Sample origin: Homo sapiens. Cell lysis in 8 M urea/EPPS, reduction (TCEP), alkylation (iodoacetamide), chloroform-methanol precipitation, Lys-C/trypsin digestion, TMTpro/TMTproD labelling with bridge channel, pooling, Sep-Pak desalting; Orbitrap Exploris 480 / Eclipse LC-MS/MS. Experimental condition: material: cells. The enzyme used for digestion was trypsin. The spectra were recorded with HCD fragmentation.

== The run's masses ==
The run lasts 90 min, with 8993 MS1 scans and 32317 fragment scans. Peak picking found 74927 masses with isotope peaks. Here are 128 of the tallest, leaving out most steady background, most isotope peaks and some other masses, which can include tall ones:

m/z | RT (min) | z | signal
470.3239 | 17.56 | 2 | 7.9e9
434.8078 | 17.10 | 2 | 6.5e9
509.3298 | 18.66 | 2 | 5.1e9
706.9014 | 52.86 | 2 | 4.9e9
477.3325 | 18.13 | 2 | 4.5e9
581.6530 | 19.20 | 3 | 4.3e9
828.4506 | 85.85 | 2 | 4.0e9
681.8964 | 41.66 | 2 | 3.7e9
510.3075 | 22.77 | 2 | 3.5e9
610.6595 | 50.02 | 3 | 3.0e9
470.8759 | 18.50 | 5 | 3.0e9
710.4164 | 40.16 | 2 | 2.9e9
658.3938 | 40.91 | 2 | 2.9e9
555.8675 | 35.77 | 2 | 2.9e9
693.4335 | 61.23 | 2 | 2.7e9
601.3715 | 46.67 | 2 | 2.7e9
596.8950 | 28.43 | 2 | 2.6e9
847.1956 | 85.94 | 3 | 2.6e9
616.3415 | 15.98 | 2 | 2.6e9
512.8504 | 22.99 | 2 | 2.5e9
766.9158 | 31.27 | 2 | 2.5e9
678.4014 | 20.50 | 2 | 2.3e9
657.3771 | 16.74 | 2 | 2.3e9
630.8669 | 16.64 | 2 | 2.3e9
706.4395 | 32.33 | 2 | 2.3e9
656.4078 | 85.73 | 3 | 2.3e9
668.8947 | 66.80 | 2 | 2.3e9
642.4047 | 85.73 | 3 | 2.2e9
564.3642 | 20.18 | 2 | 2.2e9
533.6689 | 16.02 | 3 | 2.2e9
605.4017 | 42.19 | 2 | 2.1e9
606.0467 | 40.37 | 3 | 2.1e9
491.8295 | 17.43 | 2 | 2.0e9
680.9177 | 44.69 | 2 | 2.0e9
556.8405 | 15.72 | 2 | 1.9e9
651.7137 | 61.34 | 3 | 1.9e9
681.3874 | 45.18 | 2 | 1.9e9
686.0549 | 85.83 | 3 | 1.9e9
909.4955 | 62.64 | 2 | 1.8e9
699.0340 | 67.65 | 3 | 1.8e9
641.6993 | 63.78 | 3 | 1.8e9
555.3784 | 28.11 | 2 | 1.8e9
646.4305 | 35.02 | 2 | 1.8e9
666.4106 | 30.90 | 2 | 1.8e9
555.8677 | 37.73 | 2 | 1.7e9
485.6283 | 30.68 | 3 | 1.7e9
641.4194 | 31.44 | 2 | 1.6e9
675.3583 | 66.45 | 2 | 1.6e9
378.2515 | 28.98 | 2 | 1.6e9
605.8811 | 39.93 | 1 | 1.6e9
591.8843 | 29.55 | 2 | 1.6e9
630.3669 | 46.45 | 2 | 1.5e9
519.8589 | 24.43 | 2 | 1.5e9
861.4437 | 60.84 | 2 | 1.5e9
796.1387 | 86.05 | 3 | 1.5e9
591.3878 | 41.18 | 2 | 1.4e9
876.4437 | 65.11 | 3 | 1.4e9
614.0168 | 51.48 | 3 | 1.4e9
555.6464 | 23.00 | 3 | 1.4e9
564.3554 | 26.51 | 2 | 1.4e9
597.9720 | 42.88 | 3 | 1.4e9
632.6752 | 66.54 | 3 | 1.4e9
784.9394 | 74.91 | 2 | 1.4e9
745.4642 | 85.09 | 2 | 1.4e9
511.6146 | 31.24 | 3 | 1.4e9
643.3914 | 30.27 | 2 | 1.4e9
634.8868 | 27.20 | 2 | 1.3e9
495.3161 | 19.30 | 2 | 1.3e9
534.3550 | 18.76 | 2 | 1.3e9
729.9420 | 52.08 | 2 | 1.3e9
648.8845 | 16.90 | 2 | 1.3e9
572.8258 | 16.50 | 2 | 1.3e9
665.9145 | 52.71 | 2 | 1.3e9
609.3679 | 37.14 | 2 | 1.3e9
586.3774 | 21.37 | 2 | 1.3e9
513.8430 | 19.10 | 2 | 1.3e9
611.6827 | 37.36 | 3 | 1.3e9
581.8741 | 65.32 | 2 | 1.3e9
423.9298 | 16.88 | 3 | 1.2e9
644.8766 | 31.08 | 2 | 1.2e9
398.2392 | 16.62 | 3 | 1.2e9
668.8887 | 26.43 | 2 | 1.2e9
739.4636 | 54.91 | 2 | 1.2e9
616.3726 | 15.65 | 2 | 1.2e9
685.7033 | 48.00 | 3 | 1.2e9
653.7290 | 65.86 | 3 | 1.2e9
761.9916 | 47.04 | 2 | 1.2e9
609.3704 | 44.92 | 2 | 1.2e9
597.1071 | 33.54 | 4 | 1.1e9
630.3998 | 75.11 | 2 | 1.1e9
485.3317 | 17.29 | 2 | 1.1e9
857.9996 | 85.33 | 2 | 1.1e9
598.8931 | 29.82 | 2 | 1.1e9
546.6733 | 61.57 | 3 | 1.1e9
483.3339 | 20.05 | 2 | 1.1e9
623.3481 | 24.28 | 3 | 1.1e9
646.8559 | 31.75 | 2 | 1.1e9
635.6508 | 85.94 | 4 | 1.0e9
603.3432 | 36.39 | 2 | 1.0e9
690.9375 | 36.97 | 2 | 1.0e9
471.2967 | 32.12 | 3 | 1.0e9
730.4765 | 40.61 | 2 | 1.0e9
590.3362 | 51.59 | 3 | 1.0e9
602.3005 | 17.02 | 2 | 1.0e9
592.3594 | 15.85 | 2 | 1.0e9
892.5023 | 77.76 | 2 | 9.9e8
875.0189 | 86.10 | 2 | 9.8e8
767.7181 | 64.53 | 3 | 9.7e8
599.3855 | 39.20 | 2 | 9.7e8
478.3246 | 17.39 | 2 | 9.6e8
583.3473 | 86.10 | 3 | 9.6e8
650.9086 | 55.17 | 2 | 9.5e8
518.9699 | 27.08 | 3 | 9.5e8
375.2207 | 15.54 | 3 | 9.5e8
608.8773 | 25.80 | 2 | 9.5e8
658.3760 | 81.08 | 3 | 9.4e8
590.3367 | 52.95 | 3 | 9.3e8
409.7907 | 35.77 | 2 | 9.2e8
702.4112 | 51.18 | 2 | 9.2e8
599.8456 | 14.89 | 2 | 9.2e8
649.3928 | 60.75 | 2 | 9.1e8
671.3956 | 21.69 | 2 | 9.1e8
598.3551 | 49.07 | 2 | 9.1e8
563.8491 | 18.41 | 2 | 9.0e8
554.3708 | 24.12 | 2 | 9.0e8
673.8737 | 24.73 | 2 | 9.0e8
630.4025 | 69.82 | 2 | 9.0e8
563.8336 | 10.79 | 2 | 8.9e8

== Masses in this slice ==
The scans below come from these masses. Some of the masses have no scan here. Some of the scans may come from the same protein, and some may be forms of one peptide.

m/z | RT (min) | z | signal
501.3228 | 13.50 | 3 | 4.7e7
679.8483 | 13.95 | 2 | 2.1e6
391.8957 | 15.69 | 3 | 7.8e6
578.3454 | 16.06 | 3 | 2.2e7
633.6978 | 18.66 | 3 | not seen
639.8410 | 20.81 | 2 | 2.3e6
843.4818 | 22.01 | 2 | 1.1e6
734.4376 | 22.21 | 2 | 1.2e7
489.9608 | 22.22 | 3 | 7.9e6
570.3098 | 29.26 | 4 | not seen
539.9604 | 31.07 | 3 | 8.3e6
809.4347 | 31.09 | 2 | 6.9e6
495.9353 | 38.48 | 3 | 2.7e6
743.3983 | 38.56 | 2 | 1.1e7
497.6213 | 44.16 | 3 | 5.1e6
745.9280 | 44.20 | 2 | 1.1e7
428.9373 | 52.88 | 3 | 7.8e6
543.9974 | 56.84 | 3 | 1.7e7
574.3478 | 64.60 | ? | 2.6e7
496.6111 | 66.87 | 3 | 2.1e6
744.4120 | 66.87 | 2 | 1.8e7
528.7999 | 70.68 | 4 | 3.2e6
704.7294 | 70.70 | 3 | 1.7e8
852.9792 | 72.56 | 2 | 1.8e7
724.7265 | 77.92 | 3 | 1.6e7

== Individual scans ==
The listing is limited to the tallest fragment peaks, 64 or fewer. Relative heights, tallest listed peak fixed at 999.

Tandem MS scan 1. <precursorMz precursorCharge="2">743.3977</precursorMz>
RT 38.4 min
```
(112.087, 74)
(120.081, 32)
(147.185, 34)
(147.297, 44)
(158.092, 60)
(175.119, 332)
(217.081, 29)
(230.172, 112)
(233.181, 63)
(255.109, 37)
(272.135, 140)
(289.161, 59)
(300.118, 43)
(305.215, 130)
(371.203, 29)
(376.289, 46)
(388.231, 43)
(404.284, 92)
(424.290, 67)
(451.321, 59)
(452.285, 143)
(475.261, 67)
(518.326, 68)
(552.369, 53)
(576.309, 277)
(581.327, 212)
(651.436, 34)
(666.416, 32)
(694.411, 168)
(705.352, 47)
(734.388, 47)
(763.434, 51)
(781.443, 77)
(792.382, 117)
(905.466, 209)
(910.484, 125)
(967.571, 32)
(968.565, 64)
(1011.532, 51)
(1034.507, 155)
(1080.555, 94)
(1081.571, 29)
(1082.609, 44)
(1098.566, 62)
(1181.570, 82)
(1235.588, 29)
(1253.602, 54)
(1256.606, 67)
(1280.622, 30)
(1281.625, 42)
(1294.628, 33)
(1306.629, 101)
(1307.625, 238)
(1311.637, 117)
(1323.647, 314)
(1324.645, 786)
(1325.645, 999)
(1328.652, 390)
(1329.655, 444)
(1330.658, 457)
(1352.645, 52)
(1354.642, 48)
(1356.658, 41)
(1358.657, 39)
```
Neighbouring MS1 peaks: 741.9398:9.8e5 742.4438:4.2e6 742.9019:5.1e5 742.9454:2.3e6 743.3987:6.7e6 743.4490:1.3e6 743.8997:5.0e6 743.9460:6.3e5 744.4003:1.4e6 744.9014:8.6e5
Candidate peptides:
  (tmtpro)-FEISETSVNR, 0.99
Source protein: Ribosomal protein S6 kinase beta-1 (RPS6KB1, P23443)
Fragment ions:
  175.119 y1
  289.161 y2
  388.231 y3
  475.261 y4
  576.309 y5
  705.352 y6
  792.382 y7
  905.466 y8
  1034.507 y9
  452.285 b1
  581.327 b2
  694.411 b3
  781.443 b4
  910.484 b5
  1011.532 b6
  1098.566 b7
  158.092 y1-17
  272.135 y2-17
  371.203 y3-17
  763.434 b4-18
  1080.555 b7-18
  1294.628 b9-17
  424.290 a1
  666.416 a3
  734.388 parent-18^2
  112.087 imm(R-17)
  120.081 imm(F)
  305.215 cleaved tag

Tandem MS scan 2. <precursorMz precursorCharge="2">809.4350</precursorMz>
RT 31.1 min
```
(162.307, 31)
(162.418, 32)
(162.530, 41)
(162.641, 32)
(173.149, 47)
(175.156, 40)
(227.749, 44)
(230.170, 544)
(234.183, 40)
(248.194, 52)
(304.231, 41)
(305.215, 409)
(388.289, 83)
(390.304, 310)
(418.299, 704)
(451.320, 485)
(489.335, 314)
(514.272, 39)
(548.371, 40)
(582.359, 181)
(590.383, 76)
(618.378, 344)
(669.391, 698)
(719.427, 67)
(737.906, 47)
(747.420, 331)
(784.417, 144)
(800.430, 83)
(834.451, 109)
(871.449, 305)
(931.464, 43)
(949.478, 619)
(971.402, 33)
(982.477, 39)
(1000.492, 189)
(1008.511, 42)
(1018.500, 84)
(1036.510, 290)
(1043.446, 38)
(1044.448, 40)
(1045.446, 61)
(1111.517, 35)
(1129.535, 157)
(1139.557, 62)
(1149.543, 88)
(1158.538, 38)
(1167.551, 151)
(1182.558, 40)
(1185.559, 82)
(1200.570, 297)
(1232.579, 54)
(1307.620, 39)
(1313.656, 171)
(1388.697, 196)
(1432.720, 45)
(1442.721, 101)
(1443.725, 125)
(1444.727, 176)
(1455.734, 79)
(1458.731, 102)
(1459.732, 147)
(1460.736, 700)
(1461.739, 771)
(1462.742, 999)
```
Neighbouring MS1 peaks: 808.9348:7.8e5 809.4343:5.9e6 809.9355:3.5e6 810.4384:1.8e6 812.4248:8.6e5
Candidate peptides:
  (tmtpro)-LAEESDSMK(tmtpro), 0.99
Source protein: Arsenite methyltransferase (AS3MT, Q9HBK9)
Fragment ions:
  451.320 y1
  582.359 y2
  669.391 y3
  784.417 y4
  871.449 y5
  1000.492 y6
  1129.535 y7
  1200.570 y8
  418.299 b1
  489.335 b2
  618.378 b3
  747.420 b4
  834.451 b5
  949.478 b6
  1036.510 b7
  1167.551 b8
  982.477 y6-18
  1111.517 y7-18
  1182.558 y8-18
  931.464 b6-18
  1018.500 b7-18
  1149.543 b8-18
  390.304 a1
  590.383 a3
  719.427 a4
  1008.511 a7
  1139.557 a8
  800.430 parent-18^2
  305.215 cleaved tag

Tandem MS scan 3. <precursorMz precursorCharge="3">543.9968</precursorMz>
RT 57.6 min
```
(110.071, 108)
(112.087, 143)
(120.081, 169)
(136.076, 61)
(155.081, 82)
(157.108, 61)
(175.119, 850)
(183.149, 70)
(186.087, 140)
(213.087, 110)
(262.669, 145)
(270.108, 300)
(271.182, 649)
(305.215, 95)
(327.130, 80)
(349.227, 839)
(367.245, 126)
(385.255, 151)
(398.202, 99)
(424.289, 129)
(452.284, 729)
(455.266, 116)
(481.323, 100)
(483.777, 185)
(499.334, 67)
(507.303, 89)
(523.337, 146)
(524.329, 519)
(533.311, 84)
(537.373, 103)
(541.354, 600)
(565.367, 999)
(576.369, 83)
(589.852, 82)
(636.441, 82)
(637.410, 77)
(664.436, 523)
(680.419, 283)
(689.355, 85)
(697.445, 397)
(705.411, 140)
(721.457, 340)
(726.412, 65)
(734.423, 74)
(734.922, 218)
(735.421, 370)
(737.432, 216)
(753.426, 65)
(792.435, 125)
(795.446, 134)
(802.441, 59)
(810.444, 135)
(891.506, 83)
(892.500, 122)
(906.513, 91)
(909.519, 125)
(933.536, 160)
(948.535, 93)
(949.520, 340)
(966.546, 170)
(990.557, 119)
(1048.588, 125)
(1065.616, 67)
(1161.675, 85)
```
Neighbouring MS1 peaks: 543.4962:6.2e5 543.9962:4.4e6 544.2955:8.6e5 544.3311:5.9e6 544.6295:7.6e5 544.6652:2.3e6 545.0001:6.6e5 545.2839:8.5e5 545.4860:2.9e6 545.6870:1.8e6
Candidate peptides:
  (tmtpro)-FLVGPDGVPLRR, 0.99
Source protein: Glutathione peroxidase 1 (GPX1, P07203)
Fragment ions:
  175.119 y1
  541.354 y4
  271.182 y4^2
  697.445 y6
  349.227 y6^2
  909.519 y8
  455.266 y8^2
  966.546 y9
  483.777 y9^2
  1065.616 y10
  533.311 y10^2
  589.852 y11^2
  452.284 b1
  565.367 b2
  664.436 b3
  721.457 b4
  933.536 b6
  990.557 b7
  157.108 y1-18
  524.329 y4-17
  262.669 y4-17^2
  680.419 y6-17
  795.446 y7-17
  892.500 y8-17
  948.535 y9-18
  949.520 y9-17
  1048.588 y10-17
  1161.675 y11-17
  424.289 a1
  537.373 a2
  636.441 a3
  155.081 int(GP)
  213.087 int(PD)
  270.108 int(GPD)
  327.130 int(GPDG)
  367.245 int(PLR)
  112.087 imm(R-17)
  120.081 imm(F)
  305.215 cleaved tag

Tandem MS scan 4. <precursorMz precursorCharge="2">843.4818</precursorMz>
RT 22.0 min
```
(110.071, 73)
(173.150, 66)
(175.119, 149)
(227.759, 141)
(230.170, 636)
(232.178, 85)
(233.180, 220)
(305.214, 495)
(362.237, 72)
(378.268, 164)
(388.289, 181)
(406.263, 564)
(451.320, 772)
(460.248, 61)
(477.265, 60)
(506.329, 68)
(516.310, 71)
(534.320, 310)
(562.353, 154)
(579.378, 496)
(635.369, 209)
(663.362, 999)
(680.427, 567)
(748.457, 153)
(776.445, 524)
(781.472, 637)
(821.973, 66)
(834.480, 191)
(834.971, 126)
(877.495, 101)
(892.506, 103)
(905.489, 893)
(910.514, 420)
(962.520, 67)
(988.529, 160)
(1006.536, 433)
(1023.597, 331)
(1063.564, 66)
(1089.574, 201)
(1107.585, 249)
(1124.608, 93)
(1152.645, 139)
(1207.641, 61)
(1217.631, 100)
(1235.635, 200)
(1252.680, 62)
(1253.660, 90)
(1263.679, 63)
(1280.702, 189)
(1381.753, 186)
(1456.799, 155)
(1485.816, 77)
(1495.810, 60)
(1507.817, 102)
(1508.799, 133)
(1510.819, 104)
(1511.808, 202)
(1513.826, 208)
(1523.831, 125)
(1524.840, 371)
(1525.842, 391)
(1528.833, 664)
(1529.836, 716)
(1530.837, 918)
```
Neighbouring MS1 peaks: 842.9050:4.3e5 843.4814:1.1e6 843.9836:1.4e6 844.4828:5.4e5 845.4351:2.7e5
Candidate peptides:
  (tmtpro)-TQELETTQK(tmtpro), 0.99
Source protein: Kinesin-like protein KIF11 (KIF11, P52732)
Fragment ions:
  451.320 y1
  579.378 y2
  680.427 y3
  781.472 y4
  910.514 y5
  1023.597 y6
  1152.645 y7
  1280.702 y8
  406.263 b1
  534.320 b2
  663.362 b3
  776.445 b4
  905.489 b5
  1006.536 b6
  1107.585 b7
  1235.635 b8
  562.353 y2-17
  892.506 y5-18
  1263.679 y8-17
  516.310 b2-18
  988.529 b6-18
  1089.574 b7-18
  1217.631 b8-18
  378.268 a1
  506.329 a2
  635.369 a3
  877.495 a5
  1207.641 a8
  834.480 parent-18^2
  834.971 parent-17^2
  305.214 cleaved tag

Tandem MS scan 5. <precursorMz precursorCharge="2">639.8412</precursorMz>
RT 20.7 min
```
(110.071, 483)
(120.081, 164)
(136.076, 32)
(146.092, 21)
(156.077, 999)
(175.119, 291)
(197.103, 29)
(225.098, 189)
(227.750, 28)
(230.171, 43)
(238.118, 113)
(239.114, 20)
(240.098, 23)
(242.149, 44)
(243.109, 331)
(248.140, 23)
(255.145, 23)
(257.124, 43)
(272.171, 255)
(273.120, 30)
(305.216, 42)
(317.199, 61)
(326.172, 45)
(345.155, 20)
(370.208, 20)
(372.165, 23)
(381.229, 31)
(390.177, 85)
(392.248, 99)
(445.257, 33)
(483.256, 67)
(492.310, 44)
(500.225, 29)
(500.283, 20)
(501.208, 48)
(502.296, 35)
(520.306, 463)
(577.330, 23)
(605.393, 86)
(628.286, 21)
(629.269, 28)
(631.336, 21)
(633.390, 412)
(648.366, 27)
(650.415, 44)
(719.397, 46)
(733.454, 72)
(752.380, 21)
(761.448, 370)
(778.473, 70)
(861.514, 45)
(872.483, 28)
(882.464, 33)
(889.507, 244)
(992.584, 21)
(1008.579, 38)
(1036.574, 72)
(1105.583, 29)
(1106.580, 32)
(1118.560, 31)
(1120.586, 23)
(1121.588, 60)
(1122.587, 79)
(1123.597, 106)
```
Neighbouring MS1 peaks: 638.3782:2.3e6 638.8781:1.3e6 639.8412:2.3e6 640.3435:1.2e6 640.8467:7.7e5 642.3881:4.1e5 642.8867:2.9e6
Candidate peptides:
  (tmtpro)-SQLQQFSH, 0.99
Source protein: Zinc finger CCCH domain-containing protein 4 (ZC3H4, Q9UPT8)
Fragment ions:
  156.077 y1
  243.109 y2
  390.177 y3
  392.248 b1
  520.306 b2
  633.390 b3
  761.448 b4
  889.507 b5
  1036.574 b6
  1123.597 b7
  225.098 y2-18
  372.165 y3-18
  500.225 y4-18
  501.208 y4-17
  628.286 y5-18
  629.269 y5-17
  502.296 b2-18
  872.483 b5-17
  1106.580 b7-17
  492.310 a2
  605.393 a3
  733.454 a4
  861.514 a5
  1008.579 a6
  242.149 int(QL)
  257.124 int(QQ)
  370.208 int(QLQ)
  110.071 imm(H)
  120.081 imm(F)
  305.216 cleaved tag

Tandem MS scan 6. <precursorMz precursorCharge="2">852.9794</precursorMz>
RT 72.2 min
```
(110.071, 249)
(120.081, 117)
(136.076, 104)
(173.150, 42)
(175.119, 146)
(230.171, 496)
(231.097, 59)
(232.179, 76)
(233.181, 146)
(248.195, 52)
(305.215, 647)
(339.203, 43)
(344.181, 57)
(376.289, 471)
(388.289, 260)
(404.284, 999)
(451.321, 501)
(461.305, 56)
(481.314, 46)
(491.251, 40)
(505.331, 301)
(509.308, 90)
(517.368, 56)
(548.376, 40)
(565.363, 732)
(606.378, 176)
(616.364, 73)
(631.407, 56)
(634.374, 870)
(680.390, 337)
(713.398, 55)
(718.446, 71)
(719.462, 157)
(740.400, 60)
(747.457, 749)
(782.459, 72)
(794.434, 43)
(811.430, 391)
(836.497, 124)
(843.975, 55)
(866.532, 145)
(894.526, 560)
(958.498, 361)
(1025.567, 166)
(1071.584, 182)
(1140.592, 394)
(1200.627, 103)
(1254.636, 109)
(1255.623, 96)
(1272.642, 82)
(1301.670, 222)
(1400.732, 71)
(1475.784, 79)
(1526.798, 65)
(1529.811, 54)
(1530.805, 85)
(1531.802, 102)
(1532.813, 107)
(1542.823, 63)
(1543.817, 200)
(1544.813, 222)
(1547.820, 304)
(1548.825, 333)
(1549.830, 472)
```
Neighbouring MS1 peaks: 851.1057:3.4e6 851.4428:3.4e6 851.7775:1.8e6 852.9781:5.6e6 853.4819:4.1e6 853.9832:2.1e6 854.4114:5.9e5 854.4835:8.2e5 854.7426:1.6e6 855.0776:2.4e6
Candidate peptides:
  (tmtpro)-VTELFMDNK(tmtpro), 0.99
Source protein: Kinesin-like protein KIF11 (KIF11, P52732)
Fragment ions:
  451.321 y1
  565.363 y2
  680.390 y3
  811.430 y4
  958.498 y5
  1071.584 y6
  1200.627 y7
  1301.670 y8
  404.284 b1
  505.331 b2
  634.374 b3
  747.457 b4
  894.526 b5
  1025.567 b6
  1140.592 b7
  1254.636 b8
  616.364 b3-18
  376.289 a1
  606.378 a3
  719.462 a4
  866.532 a5
  843.975 parent-18^2
  231.097 int(TE)
  344.181 int(TEL)
  491.251 int(TELF)
  120.081 imm(F)
  305.215 cleaved tag

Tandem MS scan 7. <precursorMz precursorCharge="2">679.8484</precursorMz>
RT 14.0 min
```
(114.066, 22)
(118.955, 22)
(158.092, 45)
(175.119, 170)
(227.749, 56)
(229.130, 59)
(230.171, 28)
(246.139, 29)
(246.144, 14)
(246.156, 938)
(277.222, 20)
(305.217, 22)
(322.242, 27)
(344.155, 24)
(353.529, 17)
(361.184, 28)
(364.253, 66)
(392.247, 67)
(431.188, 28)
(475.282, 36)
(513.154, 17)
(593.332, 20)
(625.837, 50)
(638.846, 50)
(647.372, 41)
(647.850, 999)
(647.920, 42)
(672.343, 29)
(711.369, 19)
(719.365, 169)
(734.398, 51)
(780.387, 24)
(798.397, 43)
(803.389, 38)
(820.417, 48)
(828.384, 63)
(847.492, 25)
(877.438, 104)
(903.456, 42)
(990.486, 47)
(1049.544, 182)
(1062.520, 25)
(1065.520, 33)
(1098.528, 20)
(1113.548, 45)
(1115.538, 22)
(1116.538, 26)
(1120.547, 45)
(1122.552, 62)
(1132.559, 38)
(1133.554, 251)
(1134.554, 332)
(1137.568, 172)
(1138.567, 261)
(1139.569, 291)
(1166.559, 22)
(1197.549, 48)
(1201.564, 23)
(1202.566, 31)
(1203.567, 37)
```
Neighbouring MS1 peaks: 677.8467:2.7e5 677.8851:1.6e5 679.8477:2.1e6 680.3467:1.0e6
Candidate peptides:
  (tmtpro)-SM(ox)TASLSDAR, 0.99
Source protein: Protein transport protein Sec24A (SEC24A, O95486)
Fragment ions:
  175.119 y1
  246.156 y2
  361.184 y3
  719.365 y7
  820.417 y8
  392.247 b1
  711.369 b4
  798.397 b5
  1113.548 b8
  158.092 y1-17
  229.130 y2-17
  344.155 y3-17
  431.188 y4-17
  803.389 y8-17
  903.456 y9-64
  475.282 b2-64
  647.372 b4-64
  734.398 b5-64
  780.387 b5-18
  1049.544 b8-64
  1166.559 b9-18
  364.253 a1
  647.850 parent-64^2
  305.217 cleaved tag

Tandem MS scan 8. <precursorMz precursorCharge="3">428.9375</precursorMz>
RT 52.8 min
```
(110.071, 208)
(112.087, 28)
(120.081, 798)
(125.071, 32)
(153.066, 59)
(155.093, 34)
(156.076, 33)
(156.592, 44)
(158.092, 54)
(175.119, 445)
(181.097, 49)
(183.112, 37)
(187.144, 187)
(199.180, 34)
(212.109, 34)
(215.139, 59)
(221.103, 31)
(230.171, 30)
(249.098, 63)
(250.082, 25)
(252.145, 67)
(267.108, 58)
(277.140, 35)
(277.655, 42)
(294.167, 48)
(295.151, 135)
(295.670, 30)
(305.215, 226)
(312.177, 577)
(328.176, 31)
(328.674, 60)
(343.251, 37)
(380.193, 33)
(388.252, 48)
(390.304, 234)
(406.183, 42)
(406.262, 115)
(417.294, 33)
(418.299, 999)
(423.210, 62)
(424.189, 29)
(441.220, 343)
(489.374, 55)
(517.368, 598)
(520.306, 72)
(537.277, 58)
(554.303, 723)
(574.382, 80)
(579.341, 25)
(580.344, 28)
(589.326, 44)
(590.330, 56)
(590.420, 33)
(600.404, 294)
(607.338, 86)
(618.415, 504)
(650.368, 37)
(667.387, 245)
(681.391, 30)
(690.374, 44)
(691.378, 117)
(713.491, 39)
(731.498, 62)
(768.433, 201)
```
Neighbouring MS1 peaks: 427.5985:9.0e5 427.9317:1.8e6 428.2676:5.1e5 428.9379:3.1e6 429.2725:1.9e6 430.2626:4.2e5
Candidate peptides:
  (tmtpro)-LVTILEHR, 0.99
Source protein: DNA repair protein XRCC2 (XRCC2, O43543)
Fragment ions:
  175.119 y1
  312.177 y2
  156.592 y2^2
  441.220 y3
  554.303 y4
  277.655 y4^2
  667.387 y5
  768.433 y6
  418.299 b1
  517.368 b2
  618.415 b3
  731.498 b4
  158.092 y1-17
  294.167 y2-18
  295.151 y2-17
  423.210 y3-18
  424.189 y3-17
  212.109 y3-18^2
  537.277 y4-17
  650.368 y5-17
  600.404 b3-18
  713.491 b4-18
  390.304 a1
  489.374 a2
  590.420 a3
  187.144 int(TI-28)
  215.139 int(TI)
  249.098 int(EH-18)
  267.108 int(EH)
  380.193 int(LEH)
  110.071 imm(H)
  112.087 imm(R-17)
  305.215 cleaved tag

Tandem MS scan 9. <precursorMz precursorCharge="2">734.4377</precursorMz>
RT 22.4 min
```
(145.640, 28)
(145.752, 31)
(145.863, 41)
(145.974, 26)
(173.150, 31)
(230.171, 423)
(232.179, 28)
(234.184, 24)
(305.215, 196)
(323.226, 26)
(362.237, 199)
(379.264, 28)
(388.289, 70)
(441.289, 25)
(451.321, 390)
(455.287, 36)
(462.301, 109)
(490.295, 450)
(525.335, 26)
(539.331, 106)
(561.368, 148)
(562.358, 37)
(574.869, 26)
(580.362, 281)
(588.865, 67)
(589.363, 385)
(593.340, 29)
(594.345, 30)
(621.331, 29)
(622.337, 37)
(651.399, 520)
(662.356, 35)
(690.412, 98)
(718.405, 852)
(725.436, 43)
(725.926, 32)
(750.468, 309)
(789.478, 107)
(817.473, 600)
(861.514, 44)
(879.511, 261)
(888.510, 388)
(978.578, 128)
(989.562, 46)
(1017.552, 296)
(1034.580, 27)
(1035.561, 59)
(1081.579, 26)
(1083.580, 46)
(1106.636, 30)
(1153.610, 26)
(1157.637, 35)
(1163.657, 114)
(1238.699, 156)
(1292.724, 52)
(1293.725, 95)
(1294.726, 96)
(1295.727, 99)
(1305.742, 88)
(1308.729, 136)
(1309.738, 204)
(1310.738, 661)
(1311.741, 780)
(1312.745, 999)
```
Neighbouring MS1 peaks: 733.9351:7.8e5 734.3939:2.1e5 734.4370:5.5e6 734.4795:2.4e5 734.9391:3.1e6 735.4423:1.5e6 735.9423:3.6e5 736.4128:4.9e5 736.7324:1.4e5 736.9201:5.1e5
Candidate peptides:
  (tmtpro)-GQVEVAEK(tmtpro), 0.99
Source protein: Arsenite methyltransferase (AS3MT, Q9HBK9)
Fragment ions:
  451.321 y1
  580.362 y2
  651.399 y3
  750.468 y4
  879.511 y5
  978.578 y6
  1106.636 y7
  362.237 b1
  490.295 b2
  589.363 b3
  718.405 b4
  817.473 b5
  888.510 b6
  1017.552 b7
  462.301 a2
  561.368 a3
  690.412 a4
  789.478 a5
  989.562 a7
  725.436 parent-18^2
  725.926 parent-17^2
  305.215 cleaved tag

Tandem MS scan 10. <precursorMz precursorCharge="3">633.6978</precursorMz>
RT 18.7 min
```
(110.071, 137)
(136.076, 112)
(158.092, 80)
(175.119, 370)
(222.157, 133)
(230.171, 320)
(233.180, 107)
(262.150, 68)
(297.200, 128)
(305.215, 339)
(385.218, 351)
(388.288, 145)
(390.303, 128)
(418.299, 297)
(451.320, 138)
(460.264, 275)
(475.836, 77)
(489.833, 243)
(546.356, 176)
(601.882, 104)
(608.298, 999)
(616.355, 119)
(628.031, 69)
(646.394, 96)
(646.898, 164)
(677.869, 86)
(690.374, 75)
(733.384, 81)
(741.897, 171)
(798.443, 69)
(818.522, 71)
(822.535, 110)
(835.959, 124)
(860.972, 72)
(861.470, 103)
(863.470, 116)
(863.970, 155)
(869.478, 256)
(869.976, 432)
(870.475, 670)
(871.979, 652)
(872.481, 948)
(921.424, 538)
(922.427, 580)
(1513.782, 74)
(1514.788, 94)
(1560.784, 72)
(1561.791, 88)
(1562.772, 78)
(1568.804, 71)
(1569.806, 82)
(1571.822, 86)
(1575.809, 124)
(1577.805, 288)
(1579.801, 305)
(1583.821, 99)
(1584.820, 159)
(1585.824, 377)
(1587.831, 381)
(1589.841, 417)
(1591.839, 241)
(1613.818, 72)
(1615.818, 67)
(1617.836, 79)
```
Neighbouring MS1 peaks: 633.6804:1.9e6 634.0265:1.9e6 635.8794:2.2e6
Candidate peptides:
  (tmtpro)-LQK(tmtpro)PTDSTASSR, 0.99
Source protein: Zinc finger CCCH domain-containing protein 4 (ZC3H4, Q9UPT8)
Fragment ions:
  175.119 y1
  262.150 y2
  608.298 y6
  921.424 y9
  418.299 b1
  546.356 b2
  489.833 b3^2
  646.394 b6^2
  158.092 y1-17
  390.303 a1
  305.215 cleaved tag
  922.427 y9 iso1

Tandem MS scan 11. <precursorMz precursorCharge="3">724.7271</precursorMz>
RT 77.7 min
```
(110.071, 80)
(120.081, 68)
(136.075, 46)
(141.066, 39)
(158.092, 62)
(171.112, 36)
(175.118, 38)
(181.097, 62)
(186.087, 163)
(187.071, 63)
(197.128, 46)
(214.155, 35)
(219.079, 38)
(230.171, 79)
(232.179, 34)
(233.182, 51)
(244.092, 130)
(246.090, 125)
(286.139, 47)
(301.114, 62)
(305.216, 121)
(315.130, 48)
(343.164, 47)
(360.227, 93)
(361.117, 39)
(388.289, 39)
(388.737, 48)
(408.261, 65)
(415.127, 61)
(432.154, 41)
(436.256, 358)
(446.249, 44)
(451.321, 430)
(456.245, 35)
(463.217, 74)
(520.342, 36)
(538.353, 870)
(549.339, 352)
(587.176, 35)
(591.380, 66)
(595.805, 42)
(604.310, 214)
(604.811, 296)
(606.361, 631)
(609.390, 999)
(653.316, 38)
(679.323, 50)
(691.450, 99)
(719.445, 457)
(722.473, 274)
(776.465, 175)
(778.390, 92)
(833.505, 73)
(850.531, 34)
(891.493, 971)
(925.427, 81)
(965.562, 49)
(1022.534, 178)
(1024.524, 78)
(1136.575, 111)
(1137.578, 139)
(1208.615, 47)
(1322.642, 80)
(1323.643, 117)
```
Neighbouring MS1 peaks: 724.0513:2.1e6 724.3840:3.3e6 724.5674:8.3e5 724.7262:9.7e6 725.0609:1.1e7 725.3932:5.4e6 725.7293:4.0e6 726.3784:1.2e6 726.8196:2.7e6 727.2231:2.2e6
Candidate peptides:
  (tmtpro)-MLGLGDMNADQLASK(tmtpro), 0.99
Source protein: ATPase GET3 (GET3, O43681)
Fragment ions:
  451.321 y1
  538.353 y2
  609.390 y3
  722.473 y4
  850.531 y5
  965.562 y6
  436.256 b1
  549.339 b2
  606.361 b3
  719.445 b4
  776.465 b5
  891.493 b6
  1022.534 b7
  1136.575 b8
  1322.642 b10
  520.342 y2-18
  591.380 y3-18
  833.505 y5-17
  408.261 a1
  691.450 a4
  158.092 int(NA-28)
  171.112 int(LG)
  186.087 int(NA)
  187.071 int(AD)
  244.092 int(DQ)
  246.090 int(MN)
  286.139 int(LGD)
  301.114 int(NAD)
  315.130 int(ADQ)
  343.164 int(GLGD)
  361.117 int(DMN)
  432.154 int(DMNA)
  305.216 cleaved tag
  1137.578 b8 iso1
  1323.643 b10 iso1

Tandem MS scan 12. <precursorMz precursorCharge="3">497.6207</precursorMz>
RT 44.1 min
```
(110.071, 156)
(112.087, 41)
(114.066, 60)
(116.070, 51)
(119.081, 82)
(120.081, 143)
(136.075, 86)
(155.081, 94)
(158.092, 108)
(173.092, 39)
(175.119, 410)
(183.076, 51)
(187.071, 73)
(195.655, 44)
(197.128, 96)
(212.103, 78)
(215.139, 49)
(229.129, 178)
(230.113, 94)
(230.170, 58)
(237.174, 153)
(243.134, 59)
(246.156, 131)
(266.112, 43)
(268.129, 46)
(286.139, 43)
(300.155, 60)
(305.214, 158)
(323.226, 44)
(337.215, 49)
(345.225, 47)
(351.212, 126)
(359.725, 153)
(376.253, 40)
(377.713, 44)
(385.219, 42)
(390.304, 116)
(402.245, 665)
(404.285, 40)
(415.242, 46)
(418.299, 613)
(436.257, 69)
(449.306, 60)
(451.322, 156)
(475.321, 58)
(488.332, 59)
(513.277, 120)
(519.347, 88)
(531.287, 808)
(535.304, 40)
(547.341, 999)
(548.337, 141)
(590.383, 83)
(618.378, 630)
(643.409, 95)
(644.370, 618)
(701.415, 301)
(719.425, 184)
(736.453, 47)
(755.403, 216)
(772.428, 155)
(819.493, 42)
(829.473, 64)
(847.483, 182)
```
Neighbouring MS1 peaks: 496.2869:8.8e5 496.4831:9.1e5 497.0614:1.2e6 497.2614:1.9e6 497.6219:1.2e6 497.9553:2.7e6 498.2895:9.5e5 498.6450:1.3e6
Candidate peptides:
  (tmtpro)-LEATQLEGVAR, 0.99
Source protein: Msx2-interacting protein (SPEN, Q96T58)
Fragment ions:
  175.119 y1
  246.156 y2
  345.225 y3
  402.245 y4
  531.287 y5
  644.370 y6
  772.428 y7
  418.299 b1
  547.341 b2
  618.378 b3
  719.425 b4
  847.483 b5
  158.092 y1-17
  229.129 y2-17
  385.219 y4-17
  513.277 y5-18
  755.403 y7-17
  377.713 y7-18^2
  701.415 b4-18
  829.473 b5-18
  390.304 a1
  519.347 a2
  590.383 a3
  819.493 a5
  155.081 int(AT-18)
  173.092 int(AT)
  187.071 int(EG)
  212.103 int(TQ-18)
  215.139 int(LE-28)
  230.113 int(TQ)
  243.134 int(LE)
  268.129 int(EGV-18)
  286.139 int(EGV)
  300.155 int(LEG)
  112.087 imm(R-17)
  305.214 cleaved tag

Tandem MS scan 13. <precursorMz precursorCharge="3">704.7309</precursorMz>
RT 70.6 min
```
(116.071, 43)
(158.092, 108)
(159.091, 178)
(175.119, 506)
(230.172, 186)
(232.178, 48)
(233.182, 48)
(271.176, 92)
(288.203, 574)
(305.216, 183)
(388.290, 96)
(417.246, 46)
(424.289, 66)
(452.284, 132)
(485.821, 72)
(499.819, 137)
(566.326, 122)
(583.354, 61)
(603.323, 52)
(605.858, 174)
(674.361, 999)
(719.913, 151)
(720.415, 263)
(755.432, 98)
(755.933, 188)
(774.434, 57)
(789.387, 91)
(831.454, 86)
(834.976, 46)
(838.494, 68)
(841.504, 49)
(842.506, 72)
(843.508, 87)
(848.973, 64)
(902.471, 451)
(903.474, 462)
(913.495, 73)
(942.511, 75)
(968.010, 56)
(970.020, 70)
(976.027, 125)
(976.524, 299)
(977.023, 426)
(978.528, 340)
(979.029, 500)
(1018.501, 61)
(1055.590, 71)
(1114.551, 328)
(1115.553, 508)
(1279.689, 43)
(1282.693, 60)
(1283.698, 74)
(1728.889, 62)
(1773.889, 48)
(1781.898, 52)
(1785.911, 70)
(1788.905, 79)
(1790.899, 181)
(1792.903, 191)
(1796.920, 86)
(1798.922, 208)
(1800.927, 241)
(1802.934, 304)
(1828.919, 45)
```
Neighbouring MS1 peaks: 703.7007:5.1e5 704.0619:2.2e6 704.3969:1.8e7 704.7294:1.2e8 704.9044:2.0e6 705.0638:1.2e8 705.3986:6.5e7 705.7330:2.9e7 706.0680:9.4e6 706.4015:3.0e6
Candidate peptides:
  (tmtpro)-FNK(tmtpro)PDIDAWELR, 0.99
Source protein: Cytochrome c oxidase subunit 5A, mitochondrial (COX5A, P20674)
Fragment ions:
  175.119 y1
  288.203 y2
  417.246 y3
  603.323 y4
  674.361 y5
  789.387 y6
  902.471 y7
  1114.551 y9
  452.284 b1
  566.326 b2
  499.819 b3^2
  605.858 b5^2
  719.913 b7^2
  755.432 b8^2
  158.092 y1-17
  271.176 y2-17
  424.289 a1
  159.091 imm(W)
  305.216 cleaved tag
  720.415 b7^2 iso1
  903.474 y7 iso1

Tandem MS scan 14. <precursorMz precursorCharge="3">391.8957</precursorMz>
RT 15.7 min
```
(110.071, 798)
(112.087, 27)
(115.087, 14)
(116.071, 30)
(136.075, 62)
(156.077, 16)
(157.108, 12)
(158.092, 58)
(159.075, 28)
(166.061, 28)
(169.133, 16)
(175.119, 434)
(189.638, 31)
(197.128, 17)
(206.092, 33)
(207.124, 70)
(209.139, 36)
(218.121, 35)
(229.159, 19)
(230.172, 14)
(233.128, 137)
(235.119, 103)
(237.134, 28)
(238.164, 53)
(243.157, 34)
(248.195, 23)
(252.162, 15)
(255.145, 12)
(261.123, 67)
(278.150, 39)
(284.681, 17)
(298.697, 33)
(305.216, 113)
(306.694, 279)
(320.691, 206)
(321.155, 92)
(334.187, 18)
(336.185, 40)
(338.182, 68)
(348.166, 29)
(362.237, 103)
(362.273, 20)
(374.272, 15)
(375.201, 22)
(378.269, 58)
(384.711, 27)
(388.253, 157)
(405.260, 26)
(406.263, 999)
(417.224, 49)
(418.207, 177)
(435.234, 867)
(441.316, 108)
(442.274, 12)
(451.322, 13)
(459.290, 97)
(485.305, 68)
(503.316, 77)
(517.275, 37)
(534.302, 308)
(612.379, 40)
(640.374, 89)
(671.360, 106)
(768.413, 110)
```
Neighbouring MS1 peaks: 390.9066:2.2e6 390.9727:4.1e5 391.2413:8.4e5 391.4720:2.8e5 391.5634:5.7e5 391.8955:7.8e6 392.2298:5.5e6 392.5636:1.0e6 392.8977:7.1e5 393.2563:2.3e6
Candidate peptides:
  (tmtpro)-TPHVPYR, 0.99
Source protein: Kinesin-like protein KIF11 (KIF11, P52732)
Fragment ions:
  175.119 y1
  338.182 y2
  435.234 y3
  218.121 y3^2
  534.302 y4
  671.360 y5
  336.185 y5^2
  768.413 y6
  384.711 y6^2
  406.263 b1
  503.316 b2
  640.374 b3
  320.691 b3^2
  157.108 y1-18
  158.092 y1-17
  321.155 y2-17
  417.224 y3-18
  418.207 y3-17
  517.275 y4-17
  485.305 b2-18
  378.269 a1
  612.379 a3
  169.133 int(VP-28)
  197.128 int(VP)
  207.124 int(PH-28)
  209.139 int(HV-28)
  233.128 int(PY-28)
  235.119 int(PH)
  237.134 int(HV)
  261.123 int(PY)
  334.187 int(PHV)
  110.071 imm(H)
  112.087 imm(R-17)
  136.075 imm(Y)
  305.216 cleaved tag

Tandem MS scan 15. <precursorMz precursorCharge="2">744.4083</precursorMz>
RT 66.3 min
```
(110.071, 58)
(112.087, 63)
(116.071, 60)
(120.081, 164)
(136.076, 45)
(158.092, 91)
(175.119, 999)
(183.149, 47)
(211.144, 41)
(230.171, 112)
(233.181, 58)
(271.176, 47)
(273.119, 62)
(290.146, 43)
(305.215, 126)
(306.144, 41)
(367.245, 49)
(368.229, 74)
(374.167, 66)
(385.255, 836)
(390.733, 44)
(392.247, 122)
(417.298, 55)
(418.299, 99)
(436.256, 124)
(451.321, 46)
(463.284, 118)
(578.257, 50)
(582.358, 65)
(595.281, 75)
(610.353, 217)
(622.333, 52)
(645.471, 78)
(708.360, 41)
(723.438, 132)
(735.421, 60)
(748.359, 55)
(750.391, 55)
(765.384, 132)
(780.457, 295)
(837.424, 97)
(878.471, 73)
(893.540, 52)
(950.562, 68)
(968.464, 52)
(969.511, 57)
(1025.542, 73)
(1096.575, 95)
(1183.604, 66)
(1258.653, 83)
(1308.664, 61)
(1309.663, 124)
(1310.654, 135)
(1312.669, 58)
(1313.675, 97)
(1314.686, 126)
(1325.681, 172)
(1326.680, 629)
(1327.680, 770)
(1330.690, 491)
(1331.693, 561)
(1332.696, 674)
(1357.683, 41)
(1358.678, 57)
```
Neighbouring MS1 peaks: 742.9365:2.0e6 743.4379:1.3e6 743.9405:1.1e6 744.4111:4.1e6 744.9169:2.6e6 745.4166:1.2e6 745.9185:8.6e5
Candidate peptides:
  (tmtpro)-SAFIGIGFTDR, 0.90
Source protein: Adaptin ear-binding coat-associated protein 1 (NECAP1, Q8NC96)
Fragment ions:
  175.119 y1
  290.146 y2
  595.281 y5
  708.360 y6
  765.384 y7
  878.471 y8
  1025.542 y9
  1096.575 y10
  392.247 b1
  463.284 b2
  610.353 b3
  723.438 b4
  780.457 b5
  893.540 b6
  950.562 b7
  158.092 y1-17
  273.119 y2-17
  374.167 y3-17
  578.257 y5-17
  748.359 y7-17
  582.358 a3
  306.144 int(GFT)
  112.087 imm(R-17)
  120.081 imm(F)
  305.215 cleaved tag

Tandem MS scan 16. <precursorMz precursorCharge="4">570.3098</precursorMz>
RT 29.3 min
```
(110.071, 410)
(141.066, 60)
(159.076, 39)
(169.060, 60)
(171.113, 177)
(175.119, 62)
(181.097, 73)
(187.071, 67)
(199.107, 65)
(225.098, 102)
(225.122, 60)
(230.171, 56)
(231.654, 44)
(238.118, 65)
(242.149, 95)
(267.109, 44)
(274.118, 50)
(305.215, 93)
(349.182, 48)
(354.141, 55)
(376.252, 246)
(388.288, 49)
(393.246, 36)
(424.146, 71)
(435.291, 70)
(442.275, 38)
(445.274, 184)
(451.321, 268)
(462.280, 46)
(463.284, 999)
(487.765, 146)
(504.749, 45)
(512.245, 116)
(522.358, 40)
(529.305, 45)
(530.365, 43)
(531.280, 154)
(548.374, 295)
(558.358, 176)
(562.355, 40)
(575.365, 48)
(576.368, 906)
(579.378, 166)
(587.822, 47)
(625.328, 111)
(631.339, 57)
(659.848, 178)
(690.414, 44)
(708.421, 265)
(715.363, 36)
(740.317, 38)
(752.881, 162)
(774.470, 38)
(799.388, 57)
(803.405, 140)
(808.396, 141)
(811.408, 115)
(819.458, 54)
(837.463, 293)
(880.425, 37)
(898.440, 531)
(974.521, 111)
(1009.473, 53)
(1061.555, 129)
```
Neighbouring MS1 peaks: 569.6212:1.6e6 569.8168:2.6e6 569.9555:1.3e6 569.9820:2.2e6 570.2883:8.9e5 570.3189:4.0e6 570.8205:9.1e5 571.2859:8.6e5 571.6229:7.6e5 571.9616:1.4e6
Candidate peptides:
  (tmtpro)-ASLPTGEGSISHEEQK(tmtpro), 0.99
Source protein: MICOS complex subunit MIC25 (CHCHD6, Q9BRQ6)
Fragment ions:
  451.321 y1
  579.378 y2
  708.421 y3
  837.463 y4
  974.521 y5
  487.765 y5^2
  1061.555 y6
  531.280 y6^2
  587.822 y7^2
  631.339 y8^2
  659.848 y9^2
  752.881 y11^2
  803.405 y12^2
  376.252 b1
  463.284 b2
  576.368 b3
  774.470 b5
  562.355 y2-17
  690.414 y3-18
  819.458 y4-18
  715.363 y10-18^2
  445.274 b2-18
  558.358 b3-18
  435.291 a2
  548.374 a3
  141.066 int(TG-18)
  159.076 int(TG)
  169.060 int(GE-18)
  171.113 int(PT-28)
  181.097 int(PT-18)
  187.071 int(GE)
  199.107 int(PT)
  225.098 int(SH)
  267.109 int(HE)
  354.141 int(SHE)
  110.071 imm(H)
  305.215 cleaved tag

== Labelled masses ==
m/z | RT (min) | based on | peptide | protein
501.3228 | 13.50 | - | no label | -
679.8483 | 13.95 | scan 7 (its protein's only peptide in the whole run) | (tmtpro)-SM(ox)TASLSDAR | SEC24A (rests on one peptide)
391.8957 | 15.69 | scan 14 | (tmtpro)-TPHVPYR | KIF11
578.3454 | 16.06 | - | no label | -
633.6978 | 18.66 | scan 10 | (tmtpro)-LQK(tmtpro)PTDSTASSR | ZC3H4
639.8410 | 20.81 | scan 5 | (tmtpro)-SQLQQFSH | ZC3H4
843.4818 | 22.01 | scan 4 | (tmtpro)-TQELETTQK(tmtpro) | KIF11
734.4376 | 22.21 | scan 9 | (tmtpro)-GQVEVAEK(tmtpro) | AS3MT
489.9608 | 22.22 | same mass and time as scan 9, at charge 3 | (tmtpro)-GQVEVAEK(tmtpro) | AS3MT
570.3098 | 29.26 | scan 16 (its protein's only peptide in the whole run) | (tmtpro)-ASLPTGEGSISHEEQK(tmtpro) | CHCHD6 (rests on one peptide)
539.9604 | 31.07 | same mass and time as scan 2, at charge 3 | (tmtpro)-LAEESDSMK(tmtpro) | AS3MT
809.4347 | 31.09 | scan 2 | (tmtpro)-LAEESDSMK(tmtpro) | AS3MT
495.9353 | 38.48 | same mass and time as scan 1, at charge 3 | (tmtpro)-FEISETSVNR | RPS6KB1
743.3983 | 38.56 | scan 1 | (tmtpro)-FEISETSVNR | RPS6KB1
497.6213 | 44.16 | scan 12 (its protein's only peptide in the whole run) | (tmtpro)-LEATQLEGVAR | SPEN (rests on one peptide)
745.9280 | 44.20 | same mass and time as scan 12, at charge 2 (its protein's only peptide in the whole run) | (tmtpro)-LEATQLEGVAR | SPEN (rests on one peptide)
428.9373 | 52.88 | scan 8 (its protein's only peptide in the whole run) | (tmtpro)-LVTILEHR | XRCC2 (rests on one peptide)
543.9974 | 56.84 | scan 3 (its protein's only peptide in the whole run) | (tmtpro)-FLVGPDGVPLRR | GPX1 (rests on one peptide)
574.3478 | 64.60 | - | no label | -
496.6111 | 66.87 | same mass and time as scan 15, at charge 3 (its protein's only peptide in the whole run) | (tmtpro)-SAFIGIGFTDR | NECAP1 (rests on one peptide)
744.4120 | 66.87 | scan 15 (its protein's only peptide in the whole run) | (tmtpro)-SAFIGIGFTDR | NECAP1 (rests on one peptide)
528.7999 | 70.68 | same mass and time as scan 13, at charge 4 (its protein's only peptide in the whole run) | (tmtpro)-FNK(tmtpro)PDIDAWELR | COX5A (rests on one peptide)
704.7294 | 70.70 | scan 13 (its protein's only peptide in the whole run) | (tmtpro)-FNK(tmtpro)PDIDAWELR | COX5A (rests on one peptide)
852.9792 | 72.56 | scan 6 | (tmtpro)-VTELFMDNK(tmtpro) | KIF11
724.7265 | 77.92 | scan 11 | (tmtpro)-MLGLGDMNADQLASK(tmtpro) | GET3

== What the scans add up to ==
- Scans 2 and 9: 2 peptides of Arsenite methyltransferase (AS3MT, Q9HBK9). These scans cover residues 106-113 and 349-357 of its 375 residues.
- Scans 4, 6 and 14: 3 peptides of Kinesin-like protein KIF11 (KIF11, P52732). These scans cover residues 306-312, 436-444 and 458-466 of its 1056 residues.
- Scans 5 and 10: 2 peptides of Zinc finger CCCH domain-containing protein 4 (ZC3H4, Q9UPT8). These scans cover residues 954-961 and 1082-1093 of its 1303 residues.